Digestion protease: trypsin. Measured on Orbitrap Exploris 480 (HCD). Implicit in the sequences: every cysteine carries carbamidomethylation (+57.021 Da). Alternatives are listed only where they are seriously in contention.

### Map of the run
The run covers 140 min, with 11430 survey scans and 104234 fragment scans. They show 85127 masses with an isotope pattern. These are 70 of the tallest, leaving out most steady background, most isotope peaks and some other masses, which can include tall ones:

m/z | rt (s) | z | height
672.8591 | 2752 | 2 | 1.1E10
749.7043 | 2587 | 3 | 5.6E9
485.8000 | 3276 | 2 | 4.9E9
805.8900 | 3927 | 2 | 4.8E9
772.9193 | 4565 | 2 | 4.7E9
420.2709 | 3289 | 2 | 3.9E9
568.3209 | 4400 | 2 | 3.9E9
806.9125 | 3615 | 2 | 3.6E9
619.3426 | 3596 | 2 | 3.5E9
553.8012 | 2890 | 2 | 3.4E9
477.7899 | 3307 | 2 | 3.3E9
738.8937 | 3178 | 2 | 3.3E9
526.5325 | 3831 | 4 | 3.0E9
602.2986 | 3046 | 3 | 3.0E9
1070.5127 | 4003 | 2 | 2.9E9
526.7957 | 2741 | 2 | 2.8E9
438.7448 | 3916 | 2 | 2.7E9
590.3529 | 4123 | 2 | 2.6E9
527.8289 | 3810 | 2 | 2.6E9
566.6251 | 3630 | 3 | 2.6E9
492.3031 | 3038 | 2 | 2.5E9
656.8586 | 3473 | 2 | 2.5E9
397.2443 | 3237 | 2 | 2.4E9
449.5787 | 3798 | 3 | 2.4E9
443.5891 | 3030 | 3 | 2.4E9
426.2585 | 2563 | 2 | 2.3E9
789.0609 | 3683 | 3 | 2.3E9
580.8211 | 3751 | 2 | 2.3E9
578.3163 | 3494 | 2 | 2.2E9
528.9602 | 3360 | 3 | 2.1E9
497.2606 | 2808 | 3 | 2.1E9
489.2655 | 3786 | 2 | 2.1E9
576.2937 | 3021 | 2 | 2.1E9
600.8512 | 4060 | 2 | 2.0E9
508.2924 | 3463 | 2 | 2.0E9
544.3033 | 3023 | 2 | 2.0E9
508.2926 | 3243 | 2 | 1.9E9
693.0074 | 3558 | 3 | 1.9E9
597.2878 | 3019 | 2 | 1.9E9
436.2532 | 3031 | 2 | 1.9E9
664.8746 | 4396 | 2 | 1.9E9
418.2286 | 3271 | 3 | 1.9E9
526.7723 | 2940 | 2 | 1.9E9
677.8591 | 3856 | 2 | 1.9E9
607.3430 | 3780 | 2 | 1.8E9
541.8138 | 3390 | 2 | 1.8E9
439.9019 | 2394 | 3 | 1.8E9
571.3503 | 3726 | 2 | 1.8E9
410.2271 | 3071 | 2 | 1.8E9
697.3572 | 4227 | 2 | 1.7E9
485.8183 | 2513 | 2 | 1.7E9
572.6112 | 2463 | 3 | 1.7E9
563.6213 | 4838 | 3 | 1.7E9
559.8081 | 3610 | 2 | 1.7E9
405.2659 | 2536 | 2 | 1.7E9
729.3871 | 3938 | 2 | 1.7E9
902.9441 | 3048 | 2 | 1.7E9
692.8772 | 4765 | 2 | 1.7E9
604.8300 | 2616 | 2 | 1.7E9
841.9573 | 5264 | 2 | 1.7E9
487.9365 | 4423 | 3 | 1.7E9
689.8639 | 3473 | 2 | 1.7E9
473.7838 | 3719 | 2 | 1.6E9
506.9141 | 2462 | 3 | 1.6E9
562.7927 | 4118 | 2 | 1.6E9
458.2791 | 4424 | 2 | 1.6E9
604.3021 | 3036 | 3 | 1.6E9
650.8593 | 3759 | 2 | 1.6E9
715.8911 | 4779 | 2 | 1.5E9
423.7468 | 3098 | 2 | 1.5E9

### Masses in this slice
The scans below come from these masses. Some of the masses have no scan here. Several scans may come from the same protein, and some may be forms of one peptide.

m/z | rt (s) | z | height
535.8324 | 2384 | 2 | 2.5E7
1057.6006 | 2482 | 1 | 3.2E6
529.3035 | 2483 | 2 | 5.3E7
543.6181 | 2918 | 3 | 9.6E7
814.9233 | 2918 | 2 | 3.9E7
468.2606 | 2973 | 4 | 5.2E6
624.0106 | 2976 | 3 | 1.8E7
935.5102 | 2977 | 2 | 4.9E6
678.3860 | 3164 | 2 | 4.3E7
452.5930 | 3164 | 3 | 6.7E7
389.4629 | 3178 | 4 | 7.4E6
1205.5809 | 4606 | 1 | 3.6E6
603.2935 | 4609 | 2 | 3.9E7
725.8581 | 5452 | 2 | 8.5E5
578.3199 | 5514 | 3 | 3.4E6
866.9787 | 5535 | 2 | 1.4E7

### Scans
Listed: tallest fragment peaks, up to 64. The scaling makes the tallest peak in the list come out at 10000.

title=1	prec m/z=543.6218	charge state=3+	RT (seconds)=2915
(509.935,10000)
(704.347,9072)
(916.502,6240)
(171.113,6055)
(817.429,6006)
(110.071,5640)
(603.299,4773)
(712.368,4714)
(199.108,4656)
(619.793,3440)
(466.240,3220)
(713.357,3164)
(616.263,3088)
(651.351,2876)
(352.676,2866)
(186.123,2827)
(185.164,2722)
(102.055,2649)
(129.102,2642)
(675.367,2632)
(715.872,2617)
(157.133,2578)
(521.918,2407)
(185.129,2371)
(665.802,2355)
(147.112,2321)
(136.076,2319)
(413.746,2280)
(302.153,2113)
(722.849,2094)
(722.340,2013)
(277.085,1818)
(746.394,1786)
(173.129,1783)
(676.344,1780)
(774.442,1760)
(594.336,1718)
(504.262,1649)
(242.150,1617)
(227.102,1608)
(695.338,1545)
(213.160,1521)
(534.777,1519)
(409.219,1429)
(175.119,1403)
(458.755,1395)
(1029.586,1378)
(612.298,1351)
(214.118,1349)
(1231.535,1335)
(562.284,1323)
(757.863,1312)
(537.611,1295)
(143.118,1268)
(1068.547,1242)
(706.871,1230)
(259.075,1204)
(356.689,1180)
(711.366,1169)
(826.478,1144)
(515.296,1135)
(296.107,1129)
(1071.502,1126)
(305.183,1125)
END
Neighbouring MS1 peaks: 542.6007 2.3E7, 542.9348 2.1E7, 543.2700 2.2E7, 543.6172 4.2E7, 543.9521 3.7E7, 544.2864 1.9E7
Candidate: TPENGTIVITHYQR
Reliability: probable, 90%
Marked peaks:
102.055 imm(E)
110.071 imm(H)
136.076 imm(Y)
171.113 a2
175.119 y1
185.164 int(IV-CO)
199.108 b2
213.160 int(IV)
227.102 int(PE)
302.153 y4++
352.676 y5++
409.219 y6++
458.755 y7++
466.240 y3
509.935 y13+++
515.296 y8++
537.611 parent-H2O+++
594.336 y10++
603.299 y4
612.298 int(PENGTI)
651.351 y11++
695.338 b7-H2O
704.347 y5
706.871 y12-H2O++
715.872 y12++
817.429 y6
916.502 y7
1029.586 y8

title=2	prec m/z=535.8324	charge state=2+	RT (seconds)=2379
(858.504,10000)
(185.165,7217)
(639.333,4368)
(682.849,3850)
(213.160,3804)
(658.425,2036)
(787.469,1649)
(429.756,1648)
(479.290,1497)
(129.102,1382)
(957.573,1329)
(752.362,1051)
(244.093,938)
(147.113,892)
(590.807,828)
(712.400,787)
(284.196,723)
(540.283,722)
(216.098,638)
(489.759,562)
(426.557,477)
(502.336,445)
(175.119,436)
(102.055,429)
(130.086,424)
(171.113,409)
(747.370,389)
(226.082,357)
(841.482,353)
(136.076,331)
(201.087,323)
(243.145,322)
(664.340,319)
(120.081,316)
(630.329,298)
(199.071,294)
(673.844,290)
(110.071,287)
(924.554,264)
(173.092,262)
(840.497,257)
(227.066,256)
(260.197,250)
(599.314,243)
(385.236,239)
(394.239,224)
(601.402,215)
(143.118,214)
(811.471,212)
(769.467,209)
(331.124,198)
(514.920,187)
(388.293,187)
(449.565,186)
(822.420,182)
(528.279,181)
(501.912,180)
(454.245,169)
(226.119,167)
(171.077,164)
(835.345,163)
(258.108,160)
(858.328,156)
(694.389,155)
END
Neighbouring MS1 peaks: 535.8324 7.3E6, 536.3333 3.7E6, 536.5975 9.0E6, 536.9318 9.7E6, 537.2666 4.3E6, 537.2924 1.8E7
Candidate: IVAEGVNKLK
Reliability: secure, 99%
Marked peaks:
102.055 imm(E)
129.102 y1-H2O
130.086 y1-NH3
143.118 int(VA-CO)
147.113 y1
171.113 int(VA)
173.092 int(AE-CO)
185.165 a2
201.087 int(AE)
213.160 b2
243.145 int(NK)
258.108 int(AEG)
260.197 y2
284.196 b3
385.236 y7-H2O++
388.293 y3
394.239 y7++
429.756 y8++
479.290 y9++
502.336 y4
601.402 y5
658.425 y6
787.469 y7
811.471 b8
840.497 y8-H2O
841.482 y8-NH3
858.504 y8
924.554 b9
957.573 y9

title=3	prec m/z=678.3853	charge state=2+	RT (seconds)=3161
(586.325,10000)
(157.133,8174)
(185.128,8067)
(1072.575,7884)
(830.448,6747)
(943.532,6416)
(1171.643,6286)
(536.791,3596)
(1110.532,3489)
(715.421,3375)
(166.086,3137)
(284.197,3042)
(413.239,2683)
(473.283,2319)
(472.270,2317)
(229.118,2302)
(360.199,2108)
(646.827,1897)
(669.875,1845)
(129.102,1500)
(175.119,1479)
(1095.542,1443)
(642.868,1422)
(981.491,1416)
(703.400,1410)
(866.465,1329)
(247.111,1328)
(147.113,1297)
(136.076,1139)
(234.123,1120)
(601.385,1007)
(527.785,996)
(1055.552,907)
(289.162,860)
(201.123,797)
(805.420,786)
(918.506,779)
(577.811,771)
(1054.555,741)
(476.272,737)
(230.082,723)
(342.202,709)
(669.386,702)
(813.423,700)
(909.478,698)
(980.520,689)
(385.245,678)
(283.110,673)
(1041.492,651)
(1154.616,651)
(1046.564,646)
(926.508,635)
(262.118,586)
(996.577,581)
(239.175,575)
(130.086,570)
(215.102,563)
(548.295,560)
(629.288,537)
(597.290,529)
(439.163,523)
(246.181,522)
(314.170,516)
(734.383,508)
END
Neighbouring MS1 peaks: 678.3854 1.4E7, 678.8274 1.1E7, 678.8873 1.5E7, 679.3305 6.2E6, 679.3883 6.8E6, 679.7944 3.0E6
Candidate: AIVELDNKLANR
Reliability: secure, 99%
Marked peaks:
157.133 a2
175.119 y1
185.128 b2
201.123 int(VE-CO)
229.118 int(VE)
284.197 b3
289.162 y2
342.202 int(IVE)
360.199 y3
385.245 a4
413.239 b4
472.270 y8++
473.283 y4
527.785 y9-H2O++
536.791 y9++
577.811 y10-NH3++
586.325 y10++
642.868 y11++
669.386 parent-H2O++
669.875 parent-NH3++
715.421 y6
813.423 y7-NH3
830.448 y7
866.465 b8-NH3
926.508 y8-NH3
943.532 y8
996.577 b9
1054.555 y9-H2O
1055.552 y9-NH3
1072.575 y9
1154.616 y10-NH3
1171.643 y10
Further peaks fit a co-eluting peptide: VM[+15.9949]EDYGAVTEVK, charge 2, m/z 678.82; its peaks: y1 147.113, y2 246.181, b2 247.111, y4 476.272, y7 703.400, y9 981.491, y10 1110.532

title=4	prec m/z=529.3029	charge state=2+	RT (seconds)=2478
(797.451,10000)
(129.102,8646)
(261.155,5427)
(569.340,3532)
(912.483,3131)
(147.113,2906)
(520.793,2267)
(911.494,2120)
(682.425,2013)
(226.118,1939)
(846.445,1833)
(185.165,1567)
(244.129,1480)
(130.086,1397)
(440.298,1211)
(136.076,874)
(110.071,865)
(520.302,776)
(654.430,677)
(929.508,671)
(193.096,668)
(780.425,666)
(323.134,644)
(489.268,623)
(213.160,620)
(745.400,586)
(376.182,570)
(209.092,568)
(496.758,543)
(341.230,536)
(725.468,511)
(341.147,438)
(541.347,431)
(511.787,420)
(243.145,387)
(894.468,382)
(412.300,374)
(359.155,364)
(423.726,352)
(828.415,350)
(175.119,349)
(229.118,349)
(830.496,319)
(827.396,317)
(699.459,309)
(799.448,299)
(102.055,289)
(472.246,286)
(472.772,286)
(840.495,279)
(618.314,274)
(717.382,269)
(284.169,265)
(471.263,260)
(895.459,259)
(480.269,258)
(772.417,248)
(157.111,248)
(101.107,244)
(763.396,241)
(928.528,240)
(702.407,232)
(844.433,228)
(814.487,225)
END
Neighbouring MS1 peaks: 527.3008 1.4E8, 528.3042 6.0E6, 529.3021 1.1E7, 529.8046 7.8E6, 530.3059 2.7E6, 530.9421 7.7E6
Candidate: RAIVELDNK
Reliability: secure, 99%
Marked peaks:
101.107 imm(K)
102.055 imm(E)
129.102 y1-H2O
130.086 y1-NH3
147.113 y1
185.165 int(IV-CO)
213.160 int(IV)
229.118 int(VE)
243.145 y2-H2O
244.129 y2-NH3
261.155 y2
341.230 b3
359.155 y3-NH3
376.182 y3
412.300 a4
440.298 b4
489.268 y4
520.302 parent-H2O++
520.793 parent-NH3++
541.347 a5
569.340 b5
618.314 y5
654.430 a6
682.425 b6
717.382 y6
780.425 b7-NH3
797.451 b7
894.468 b8-NH3
911.494 b8

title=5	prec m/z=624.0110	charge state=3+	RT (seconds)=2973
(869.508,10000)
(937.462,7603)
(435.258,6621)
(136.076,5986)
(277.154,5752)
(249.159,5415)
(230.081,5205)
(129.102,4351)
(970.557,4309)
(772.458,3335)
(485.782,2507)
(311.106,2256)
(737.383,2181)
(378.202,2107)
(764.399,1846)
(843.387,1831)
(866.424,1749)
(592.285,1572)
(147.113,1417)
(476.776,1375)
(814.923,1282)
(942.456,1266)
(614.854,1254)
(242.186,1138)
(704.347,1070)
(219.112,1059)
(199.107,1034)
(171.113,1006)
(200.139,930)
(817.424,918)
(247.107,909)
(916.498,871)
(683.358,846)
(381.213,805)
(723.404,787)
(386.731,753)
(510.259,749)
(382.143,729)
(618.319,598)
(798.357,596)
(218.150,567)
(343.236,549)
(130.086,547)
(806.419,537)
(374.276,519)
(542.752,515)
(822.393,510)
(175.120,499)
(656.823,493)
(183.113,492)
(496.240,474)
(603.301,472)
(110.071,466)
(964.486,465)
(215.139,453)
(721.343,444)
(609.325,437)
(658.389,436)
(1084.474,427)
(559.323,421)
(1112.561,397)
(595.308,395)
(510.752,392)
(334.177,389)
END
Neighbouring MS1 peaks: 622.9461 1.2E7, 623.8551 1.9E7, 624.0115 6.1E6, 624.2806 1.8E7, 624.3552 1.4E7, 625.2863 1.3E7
Compared with scan 1, the neutral mass is about 241.17 Da heavier. The peaks in common include scan 1's y1, y4, y5, y6 and y7.
Candidate: LKTPENGTIVITHYQR
Reliability: probable, 90%
Marked peaks:
110.071 imm(H)
136.076 imm(Y)
175.120 y1
242.186 b2
343.236 b3
603.301 y4
704.347 y5
764.399 y13++
806.419 y14-NH3++
814.923 y14++
817.424 y6
916.498 y7
Further peaks fit a co-eluting peptide: YM[+15.9949]AEGAVEYAK, charge 2, m/z 624.28; its peaks: y1 147.113, y2 218.150, b2 311.106, y3 381.213, b3 382.143, y4 510.259, y5 609.325, y7 737.383, y8 866.424, y9 937.462

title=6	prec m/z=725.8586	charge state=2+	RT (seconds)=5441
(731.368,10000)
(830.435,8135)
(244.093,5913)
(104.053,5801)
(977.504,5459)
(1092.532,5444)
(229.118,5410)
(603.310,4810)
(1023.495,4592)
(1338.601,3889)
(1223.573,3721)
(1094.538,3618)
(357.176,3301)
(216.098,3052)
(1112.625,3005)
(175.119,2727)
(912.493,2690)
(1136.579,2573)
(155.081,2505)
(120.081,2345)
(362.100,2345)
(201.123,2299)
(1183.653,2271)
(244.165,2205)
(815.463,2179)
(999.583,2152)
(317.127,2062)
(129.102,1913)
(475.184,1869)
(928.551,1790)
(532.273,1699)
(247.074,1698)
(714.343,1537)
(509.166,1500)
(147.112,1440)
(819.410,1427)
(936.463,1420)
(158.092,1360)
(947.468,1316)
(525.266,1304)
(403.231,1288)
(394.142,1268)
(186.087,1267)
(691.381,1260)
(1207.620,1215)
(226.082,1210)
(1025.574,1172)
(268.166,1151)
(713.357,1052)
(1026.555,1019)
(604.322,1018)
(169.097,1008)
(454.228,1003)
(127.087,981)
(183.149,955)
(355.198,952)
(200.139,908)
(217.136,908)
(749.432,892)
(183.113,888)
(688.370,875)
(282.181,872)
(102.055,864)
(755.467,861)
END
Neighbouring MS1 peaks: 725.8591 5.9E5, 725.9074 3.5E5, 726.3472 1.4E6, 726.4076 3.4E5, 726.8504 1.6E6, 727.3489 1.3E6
Candidate: NEIFQMAMLEPK
Reliability: secure, 99%
Marked peaks:
102.055 imm(E)
104.053 imm(M)
120.081 imm(F)
129.102 y1-H2O
147.112 y1
216.098 a2
226.082 b2-H2O
244.093 b2
244.165 y2
355.198 y3-H2O
357.176 b3
688.370 y6
819.410 y7
947.468 y8
1094.538 y9
1207.620 y10
Further peaks fit a co-eluting peptide: NAMLSNMACSLIK, charge 2, m/z 726.85; its peaks: b2 186.087, b3 317.127, y6 691.381, y8 936.463, y9 1023.495, y10 1136.579

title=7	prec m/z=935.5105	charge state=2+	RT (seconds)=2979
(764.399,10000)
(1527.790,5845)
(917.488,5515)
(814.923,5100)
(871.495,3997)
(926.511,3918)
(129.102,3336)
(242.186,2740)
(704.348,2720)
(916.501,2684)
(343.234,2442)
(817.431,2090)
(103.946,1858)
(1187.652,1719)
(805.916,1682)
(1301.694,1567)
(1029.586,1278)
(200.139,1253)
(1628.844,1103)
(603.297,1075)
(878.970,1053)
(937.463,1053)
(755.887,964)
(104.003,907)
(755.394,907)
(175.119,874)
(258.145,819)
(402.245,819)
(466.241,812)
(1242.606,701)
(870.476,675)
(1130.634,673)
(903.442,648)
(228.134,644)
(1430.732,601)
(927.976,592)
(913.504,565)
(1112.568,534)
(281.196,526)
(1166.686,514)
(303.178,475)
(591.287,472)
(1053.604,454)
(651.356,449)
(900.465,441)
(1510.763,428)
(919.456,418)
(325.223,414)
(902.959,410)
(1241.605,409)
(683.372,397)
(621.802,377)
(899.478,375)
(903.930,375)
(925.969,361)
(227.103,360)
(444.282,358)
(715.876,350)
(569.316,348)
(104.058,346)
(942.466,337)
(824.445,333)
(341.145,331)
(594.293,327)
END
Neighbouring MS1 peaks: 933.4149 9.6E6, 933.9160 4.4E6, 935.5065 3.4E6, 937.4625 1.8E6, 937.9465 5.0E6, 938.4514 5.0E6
Same neutral mass as scan 5, at another charge and at about the same time. Shared peaks include scan 5's b3, y1, y4, y5, y6, y7, y13++ and y14++.
Candidate: LKTPENGTIVITHYQR
Reliability: secure, 99%
Marked peaks:
175.119 y1
227.103 int(PE)
242.186 b2
303.178 y2
325.223 b3-H2O
341.145 int(PEN)
343.234 b3
466.241 y3
603.297 y4
651.356 y11++
683.372 b6
704.348 y5
715.876 y12++
755.394 y13-H2O++
755.887 y13-NH3++
764.399 y13++
805.916 y14-H2O++
814.923 y14++
817.431 y6
878.970 y15++
899.478 y7-NH3
916.501 y7
926.511 parent-H2O++
1029.586 y8
1053.604 b10
1130.634 y9
1166.686 b11
1187.652 y10
1301.694 y11
1430.732 y12
1510.763 y13-NH3
1527.790 y13
1628.844 y14

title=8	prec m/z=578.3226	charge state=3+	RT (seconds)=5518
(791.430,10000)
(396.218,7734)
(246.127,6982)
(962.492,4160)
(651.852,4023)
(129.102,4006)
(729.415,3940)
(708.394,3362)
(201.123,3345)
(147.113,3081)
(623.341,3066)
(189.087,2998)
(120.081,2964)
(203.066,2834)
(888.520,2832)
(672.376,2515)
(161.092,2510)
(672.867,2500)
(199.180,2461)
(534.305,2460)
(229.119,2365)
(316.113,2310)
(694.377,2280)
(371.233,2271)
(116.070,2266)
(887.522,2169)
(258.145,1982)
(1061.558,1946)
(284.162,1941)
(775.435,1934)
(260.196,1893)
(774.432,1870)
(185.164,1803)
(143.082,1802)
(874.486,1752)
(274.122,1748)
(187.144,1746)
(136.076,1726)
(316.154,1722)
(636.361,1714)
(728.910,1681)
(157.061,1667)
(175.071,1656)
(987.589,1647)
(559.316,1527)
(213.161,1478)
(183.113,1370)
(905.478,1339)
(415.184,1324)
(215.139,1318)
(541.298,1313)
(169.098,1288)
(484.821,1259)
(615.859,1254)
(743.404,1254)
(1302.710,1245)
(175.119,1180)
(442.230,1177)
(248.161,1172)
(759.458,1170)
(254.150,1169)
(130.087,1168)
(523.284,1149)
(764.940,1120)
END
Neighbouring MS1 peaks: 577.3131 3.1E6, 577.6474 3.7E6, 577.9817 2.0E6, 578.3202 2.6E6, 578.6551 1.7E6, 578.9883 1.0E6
Candidate: STLSAVLVGNPAFEVTK
Reliability: secure, 99%
Marked peaks:
116.070 y2-NH3++
120.081 imm(F)
129.102 y1-H2O
130.087 y1-NH3
147.113 y1
161.092 a2
189.087 b2
248.161 y2
258.145 int(SAV)
284.162 b3-H2O
396.218 y7++
442.230 b5-H2O
541.298 b6-H2O
623.341 y5
694.377 y6
791.430 y7
905.478 y8
962.492 y9
1061.558 y10

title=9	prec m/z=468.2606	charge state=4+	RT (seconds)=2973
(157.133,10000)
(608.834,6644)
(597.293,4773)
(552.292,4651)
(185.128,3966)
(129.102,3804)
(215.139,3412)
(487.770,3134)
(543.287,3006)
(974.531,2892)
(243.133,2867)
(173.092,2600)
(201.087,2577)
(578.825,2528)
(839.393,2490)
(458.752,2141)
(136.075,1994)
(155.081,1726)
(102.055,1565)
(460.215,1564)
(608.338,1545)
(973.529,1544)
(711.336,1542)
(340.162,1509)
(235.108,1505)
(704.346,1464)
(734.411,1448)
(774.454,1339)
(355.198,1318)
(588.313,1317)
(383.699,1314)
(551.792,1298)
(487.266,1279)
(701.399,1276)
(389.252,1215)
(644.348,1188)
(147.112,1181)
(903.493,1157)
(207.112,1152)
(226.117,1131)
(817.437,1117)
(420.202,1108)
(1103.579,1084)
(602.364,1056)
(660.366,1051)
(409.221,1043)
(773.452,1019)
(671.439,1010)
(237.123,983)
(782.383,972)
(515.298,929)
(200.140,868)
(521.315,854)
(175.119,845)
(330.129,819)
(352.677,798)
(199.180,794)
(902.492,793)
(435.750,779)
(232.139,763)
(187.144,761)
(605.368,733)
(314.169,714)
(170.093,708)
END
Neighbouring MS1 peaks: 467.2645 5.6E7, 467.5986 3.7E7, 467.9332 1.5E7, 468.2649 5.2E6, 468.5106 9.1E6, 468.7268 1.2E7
The same neutral mass as scan 5, in a different charge state and at about the same time. The peaks in common include that scan's y1, y5 and y6.
Candidate: LKTPENGTIVITHYQR
Reliability: probable, 90%
Marked peaks:
102.055 imm(E)
136.075 imm(Y)
175.119 y1
352.677 y5++
409.221 y6++
458.752 y7++
515.298 y8++
704.346 y5
817.437 y6
Further peaks fit a co-eluting peptide: ALIEAELEQQKK, charge 3, m/z 467.26; its peaks: y1 147.112, b2 185.128, y5 660.366, y6 773.452, y7 902.492, y8 973.529

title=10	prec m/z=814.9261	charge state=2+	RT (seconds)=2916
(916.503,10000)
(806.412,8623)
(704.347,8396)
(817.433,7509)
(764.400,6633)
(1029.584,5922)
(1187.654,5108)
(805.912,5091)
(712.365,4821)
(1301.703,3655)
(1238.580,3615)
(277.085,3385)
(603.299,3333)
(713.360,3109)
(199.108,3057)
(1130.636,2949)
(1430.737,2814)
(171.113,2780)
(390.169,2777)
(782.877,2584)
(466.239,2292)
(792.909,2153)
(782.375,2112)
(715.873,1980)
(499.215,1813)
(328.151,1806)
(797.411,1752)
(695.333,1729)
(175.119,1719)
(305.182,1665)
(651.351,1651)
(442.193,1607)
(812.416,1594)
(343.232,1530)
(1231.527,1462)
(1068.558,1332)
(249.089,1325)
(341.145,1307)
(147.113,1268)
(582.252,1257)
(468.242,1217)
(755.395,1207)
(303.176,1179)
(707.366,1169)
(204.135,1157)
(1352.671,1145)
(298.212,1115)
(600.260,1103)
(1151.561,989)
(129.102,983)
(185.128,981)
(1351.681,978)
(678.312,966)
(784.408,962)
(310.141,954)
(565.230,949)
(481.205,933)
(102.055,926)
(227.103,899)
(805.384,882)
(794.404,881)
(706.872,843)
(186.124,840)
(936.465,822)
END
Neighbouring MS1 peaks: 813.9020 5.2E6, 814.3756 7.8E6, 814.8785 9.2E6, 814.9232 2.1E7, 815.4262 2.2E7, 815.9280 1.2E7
Same neutral mass as scan 1, at another charge and at about the same time. The peaks in common include that scan's y3, y4, y5, y6, y7, y8, y11++ and y12++.
Candidate: TPENGTIVITHYQR
Reliability: secure, 99%
Marked peaks:
102.055 imm(E)
171.113 a2
175.119 y1
199.108 b2
227.103 int(PE)
303.176 y2
310.141 b3-H2O
328.151 b3
341.145 int(PEN)
442.193 b4
466.239 y3
481.205 b5-H2O
499.215 b5
582.252 b6-H2O
600.260 b6
603.299 y4
651.351 y11++
695.333 b7-H2O
704.347 y5
706.872 y12-H2O++
707.366 y12-NH3++
715.873 y12++
755.395 y13-H2O++
764.400 y13++
794.404 b8-H2O
805.912 parent-H2O++
806.412 parent-NH3++
812.416 b8
817.433 y6
916.503 y7
1029.584 y8
1130.636 y9
1187.654 y10
1301.703 y11
1430.737 y12
Further peaks fit a co-eluting peptide: M[+15.9949]EISNTSHPFYTGK, charge 2, m/z 814.37; its peaks: y1 147.113, y2 204.135, b2 277.085, y3 305.182, b3 390.169, y4 468.242, y6 712.365, y11 1238.580

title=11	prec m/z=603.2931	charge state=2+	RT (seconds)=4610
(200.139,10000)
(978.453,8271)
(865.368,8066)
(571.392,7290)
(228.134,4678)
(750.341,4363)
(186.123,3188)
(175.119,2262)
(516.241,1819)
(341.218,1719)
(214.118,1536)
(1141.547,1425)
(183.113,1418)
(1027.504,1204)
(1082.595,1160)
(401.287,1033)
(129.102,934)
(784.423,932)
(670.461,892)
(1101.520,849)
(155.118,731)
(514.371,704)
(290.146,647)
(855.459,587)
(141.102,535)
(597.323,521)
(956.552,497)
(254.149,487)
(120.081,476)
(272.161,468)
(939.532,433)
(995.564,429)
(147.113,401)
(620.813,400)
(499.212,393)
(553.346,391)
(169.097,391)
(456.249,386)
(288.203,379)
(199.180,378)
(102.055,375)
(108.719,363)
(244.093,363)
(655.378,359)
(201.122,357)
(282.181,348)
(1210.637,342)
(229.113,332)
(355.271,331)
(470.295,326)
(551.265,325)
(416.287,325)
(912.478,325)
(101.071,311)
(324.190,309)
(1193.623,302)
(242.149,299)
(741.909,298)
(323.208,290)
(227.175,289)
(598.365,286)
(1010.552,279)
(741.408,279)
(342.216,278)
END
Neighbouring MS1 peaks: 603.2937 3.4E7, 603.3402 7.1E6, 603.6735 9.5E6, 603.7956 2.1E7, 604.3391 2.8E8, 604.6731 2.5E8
Candidate: NLLDFSPEDR
Reliability: secure, 99%
Marked peaks:
102.055 imm(E)
120.081 imm(F)
175.119 y1
199.180 int(LL-CO)
200.139 a2
227.175 int(LL)
228.134 b2
290.146 y2
323.208 b3-H2O
324.190 b3-NH3
341.218 b3
456.249 b4
499.212 y4-NH3
516.241 y4
750.341 y6
865.368 y7
978.453 y8
Further peaks fit a co-eluting peptide: NVISALQSGGNTLHGVLK, charge 3, m/z 603.34; its peaks: y1 147.113, b2 214.118, y4 416.287, y5 553.346, y10 995.564, y11 1082.595

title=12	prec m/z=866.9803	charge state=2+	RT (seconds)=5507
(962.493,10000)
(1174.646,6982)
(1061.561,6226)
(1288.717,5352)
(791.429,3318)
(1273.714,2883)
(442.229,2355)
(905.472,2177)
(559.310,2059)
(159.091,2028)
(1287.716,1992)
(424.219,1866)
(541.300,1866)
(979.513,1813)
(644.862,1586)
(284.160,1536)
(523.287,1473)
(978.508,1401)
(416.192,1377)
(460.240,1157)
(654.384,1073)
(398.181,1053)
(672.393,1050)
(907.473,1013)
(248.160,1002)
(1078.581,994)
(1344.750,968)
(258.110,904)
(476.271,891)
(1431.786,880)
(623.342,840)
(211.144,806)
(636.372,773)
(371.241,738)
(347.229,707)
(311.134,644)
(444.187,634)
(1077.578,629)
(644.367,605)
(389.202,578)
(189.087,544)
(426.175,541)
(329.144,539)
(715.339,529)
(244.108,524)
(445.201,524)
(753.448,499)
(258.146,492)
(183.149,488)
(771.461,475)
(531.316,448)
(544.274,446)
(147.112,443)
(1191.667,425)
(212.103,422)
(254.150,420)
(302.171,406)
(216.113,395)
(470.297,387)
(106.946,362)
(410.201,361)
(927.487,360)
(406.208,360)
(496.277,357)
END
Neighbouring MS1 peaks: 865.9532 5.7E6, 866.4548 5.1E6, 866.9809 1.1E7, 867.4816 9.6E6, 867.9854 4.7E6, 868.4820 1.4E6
The same neutral mass as scan 8, in a different charge state and at about the same time. The peaks in common include scan 8's b2, y1, y2, y5, y7, y8, y9 and y10.
Candidate: STLSAVLVGNPAFEVTK
Reliability: secure, 99%
Marked peaks:
147.112 y1
189.087 b2
212.103 int(NP)
248.160 y2
258.146 int(SAV)
284.160 b3-H2O
302.171 b3
347.229 y3
389.202 b4
442.229 b5-H2O
460.240 b5
476.271 y4
531.316 a6
541.300 b6-H2O
544.274 int(PAFEV)
559.310 b6
623.342 y5
654.384 b7-H2O
672.393 b7
753.448 b8-H2O
771.461 b8
791.429 y7
905.472 y8
962.493 y9
1061.561 y10
1174.646 y11
1273.714 y12
1344.750 y13
1431.786 y14
Further peaks fit a co-eluting peptide: EAGWPLVAGSSTLDVTK, charge 2, m/z 865.95; its peaks: b3 258.110, b4 444.187, y9 907.473, y10 978.508, y11 1077.578, y13 1287.716

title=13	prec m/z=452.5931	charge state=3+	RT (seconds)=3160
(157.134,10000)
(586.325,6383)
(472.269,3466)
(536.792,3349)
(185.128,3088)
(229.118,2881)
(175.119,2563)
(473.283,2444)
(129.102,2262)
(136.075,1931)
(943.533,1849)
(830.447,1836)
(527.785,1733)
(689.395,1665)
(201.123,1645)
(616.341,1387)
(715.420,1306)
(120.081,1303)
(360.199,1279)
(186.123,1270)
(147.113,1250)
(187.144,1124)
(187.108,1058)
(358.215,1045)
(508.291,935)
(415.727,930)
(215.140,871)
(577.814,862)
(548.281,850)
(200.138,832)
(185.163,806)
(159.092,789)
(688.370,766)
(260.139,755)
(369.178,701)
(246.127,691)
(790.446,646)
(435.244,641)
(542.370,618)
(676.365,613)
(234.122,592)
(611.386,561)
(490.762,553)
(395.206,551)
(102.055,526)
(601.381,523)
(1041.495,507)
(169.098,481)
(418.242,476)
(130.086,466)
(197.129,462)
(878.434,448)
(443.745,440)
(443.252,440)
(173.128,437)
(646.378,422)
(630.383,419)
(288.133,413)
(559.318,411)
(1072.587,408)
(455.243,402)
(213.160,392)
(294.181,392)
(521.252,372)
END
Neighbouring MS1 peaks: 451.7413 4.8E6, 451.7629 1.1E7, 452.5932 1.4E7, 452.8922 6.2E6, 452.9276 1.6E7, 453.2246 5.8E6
Same neutral mass as scan 3, in a different charge state and at about the same time. Shared peaks include that scan's y3, y4, y6, y7, y8, y8++, y9++ and y10++.
Candidate: AIVELDNKLANR
Reliability: secure, 99%
Marked peaks:
102.055 imm(E)
157.134 a2
175.119 y1
185.128 b2
185.163 int(IV-CO)
201.123 int(VE-CO)
213.160 int(IV)
229.118 int(VE)
358.215 y6++
360.199 y3
415.727 y7++
472.269 y8++
473.283 y4
527.785 y9-H2O++
536.792 y9++
577.814 y10-NH3++
586.325 y10++
601.381 y5
715.420 y6
830.447 y7
943.533 y8

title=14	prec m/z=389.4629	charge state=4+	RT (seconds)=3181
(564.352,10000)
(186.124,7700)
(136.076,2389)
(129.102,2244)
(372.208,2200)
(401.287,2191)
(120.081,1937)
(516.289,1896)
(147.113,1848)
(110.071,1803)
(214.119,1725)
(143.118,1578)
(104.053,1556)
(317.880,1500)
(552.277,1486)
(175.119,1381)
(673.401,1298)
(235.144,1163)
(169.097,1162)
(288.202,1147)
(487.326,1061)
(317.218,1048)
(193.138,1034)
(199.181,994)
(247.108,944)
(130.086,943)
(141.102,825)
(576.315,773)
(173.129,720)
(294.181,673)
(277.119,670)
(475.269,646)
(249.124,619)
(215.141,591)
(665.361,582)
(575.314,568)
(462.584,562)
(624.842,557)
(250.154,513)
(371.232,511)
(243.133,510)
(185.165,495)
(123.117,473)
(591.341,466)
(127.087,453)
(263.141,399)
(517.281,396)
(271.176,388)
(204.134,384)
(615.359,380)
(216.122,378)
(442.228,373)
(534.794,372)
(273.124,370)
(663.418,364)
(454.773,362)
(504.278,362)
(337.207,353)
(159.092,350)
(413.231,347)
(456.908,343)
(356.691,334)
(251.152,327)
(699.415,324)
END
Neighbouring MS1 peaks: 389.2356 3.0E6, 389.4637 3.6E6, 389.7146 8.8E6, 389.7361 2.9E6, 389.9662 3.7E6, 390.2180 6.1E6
Candidate: MLEIKDLHASVNGK
Reliability: probable, 90%
Marked peaks:
104.053 imm(M)
110.071 imm(H)
129.102 y1-H2O
130.086 y1-NH3
147.113 y1
186.124 y2-H2O
204.134 y2
356.691 y7++
413.231 y8++
475.269 y13+++
504.278 y5
517.281 b9-H2O++
534.794 y10++
575.314 y6
591.341 y11++
615.359 b5

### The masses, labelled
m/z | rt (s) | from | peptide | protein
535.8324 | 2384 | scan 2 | IVAEGVNKLK | sufC
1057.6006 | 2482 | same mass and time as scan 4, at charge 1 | RAIVELDNK | sufC
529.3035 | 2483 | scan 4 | RAIVELDNK | sufC
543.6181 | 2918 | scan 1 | TPENGTIVITHYQR | sufC
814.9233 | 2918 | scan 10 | TPENGTIVITHYQR | sufC
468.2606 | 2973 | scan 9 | LKTPENGTIVITHYQR | sufC
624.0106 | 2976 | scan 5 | LKTPENGTIVITHYQR | sufC
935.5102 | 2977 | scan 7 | LKTPENGTIVITHYQR | sufC
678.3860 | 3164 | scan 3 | AIVELDNKLANR | sufC
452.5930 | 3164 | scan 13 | AIVELDNKLANR | sufC
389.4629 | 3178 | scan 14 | MLEIKDLHASVNGK | sufC
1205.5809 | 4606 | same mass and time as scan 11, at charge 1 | NLLDFSPEDR | sufC
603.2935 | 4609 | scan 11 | NLLDFSPEDR | sufC
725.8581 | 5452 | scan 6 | NEIFQMAMLEPK | sufC
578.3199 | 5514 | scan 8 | STLSAVLVGNPAFEVTK | sufC
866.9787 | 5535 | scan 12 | STLSAVLVGNPAFEVTK | sufC

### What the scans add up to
- Scans 1, 2, 3, 4, 5, 6, 7, 8, 9, 10, 11, 12, 13 and 14: 9 peptides of Fe-S cluster assembly ATPase SufC (sufC, A0A412PJZ9, Bacteroides intestinalis). These scans cover residues 1-14, 41-57, 66-75, 128-140, 154-165 and 183-206 of its 250 residues.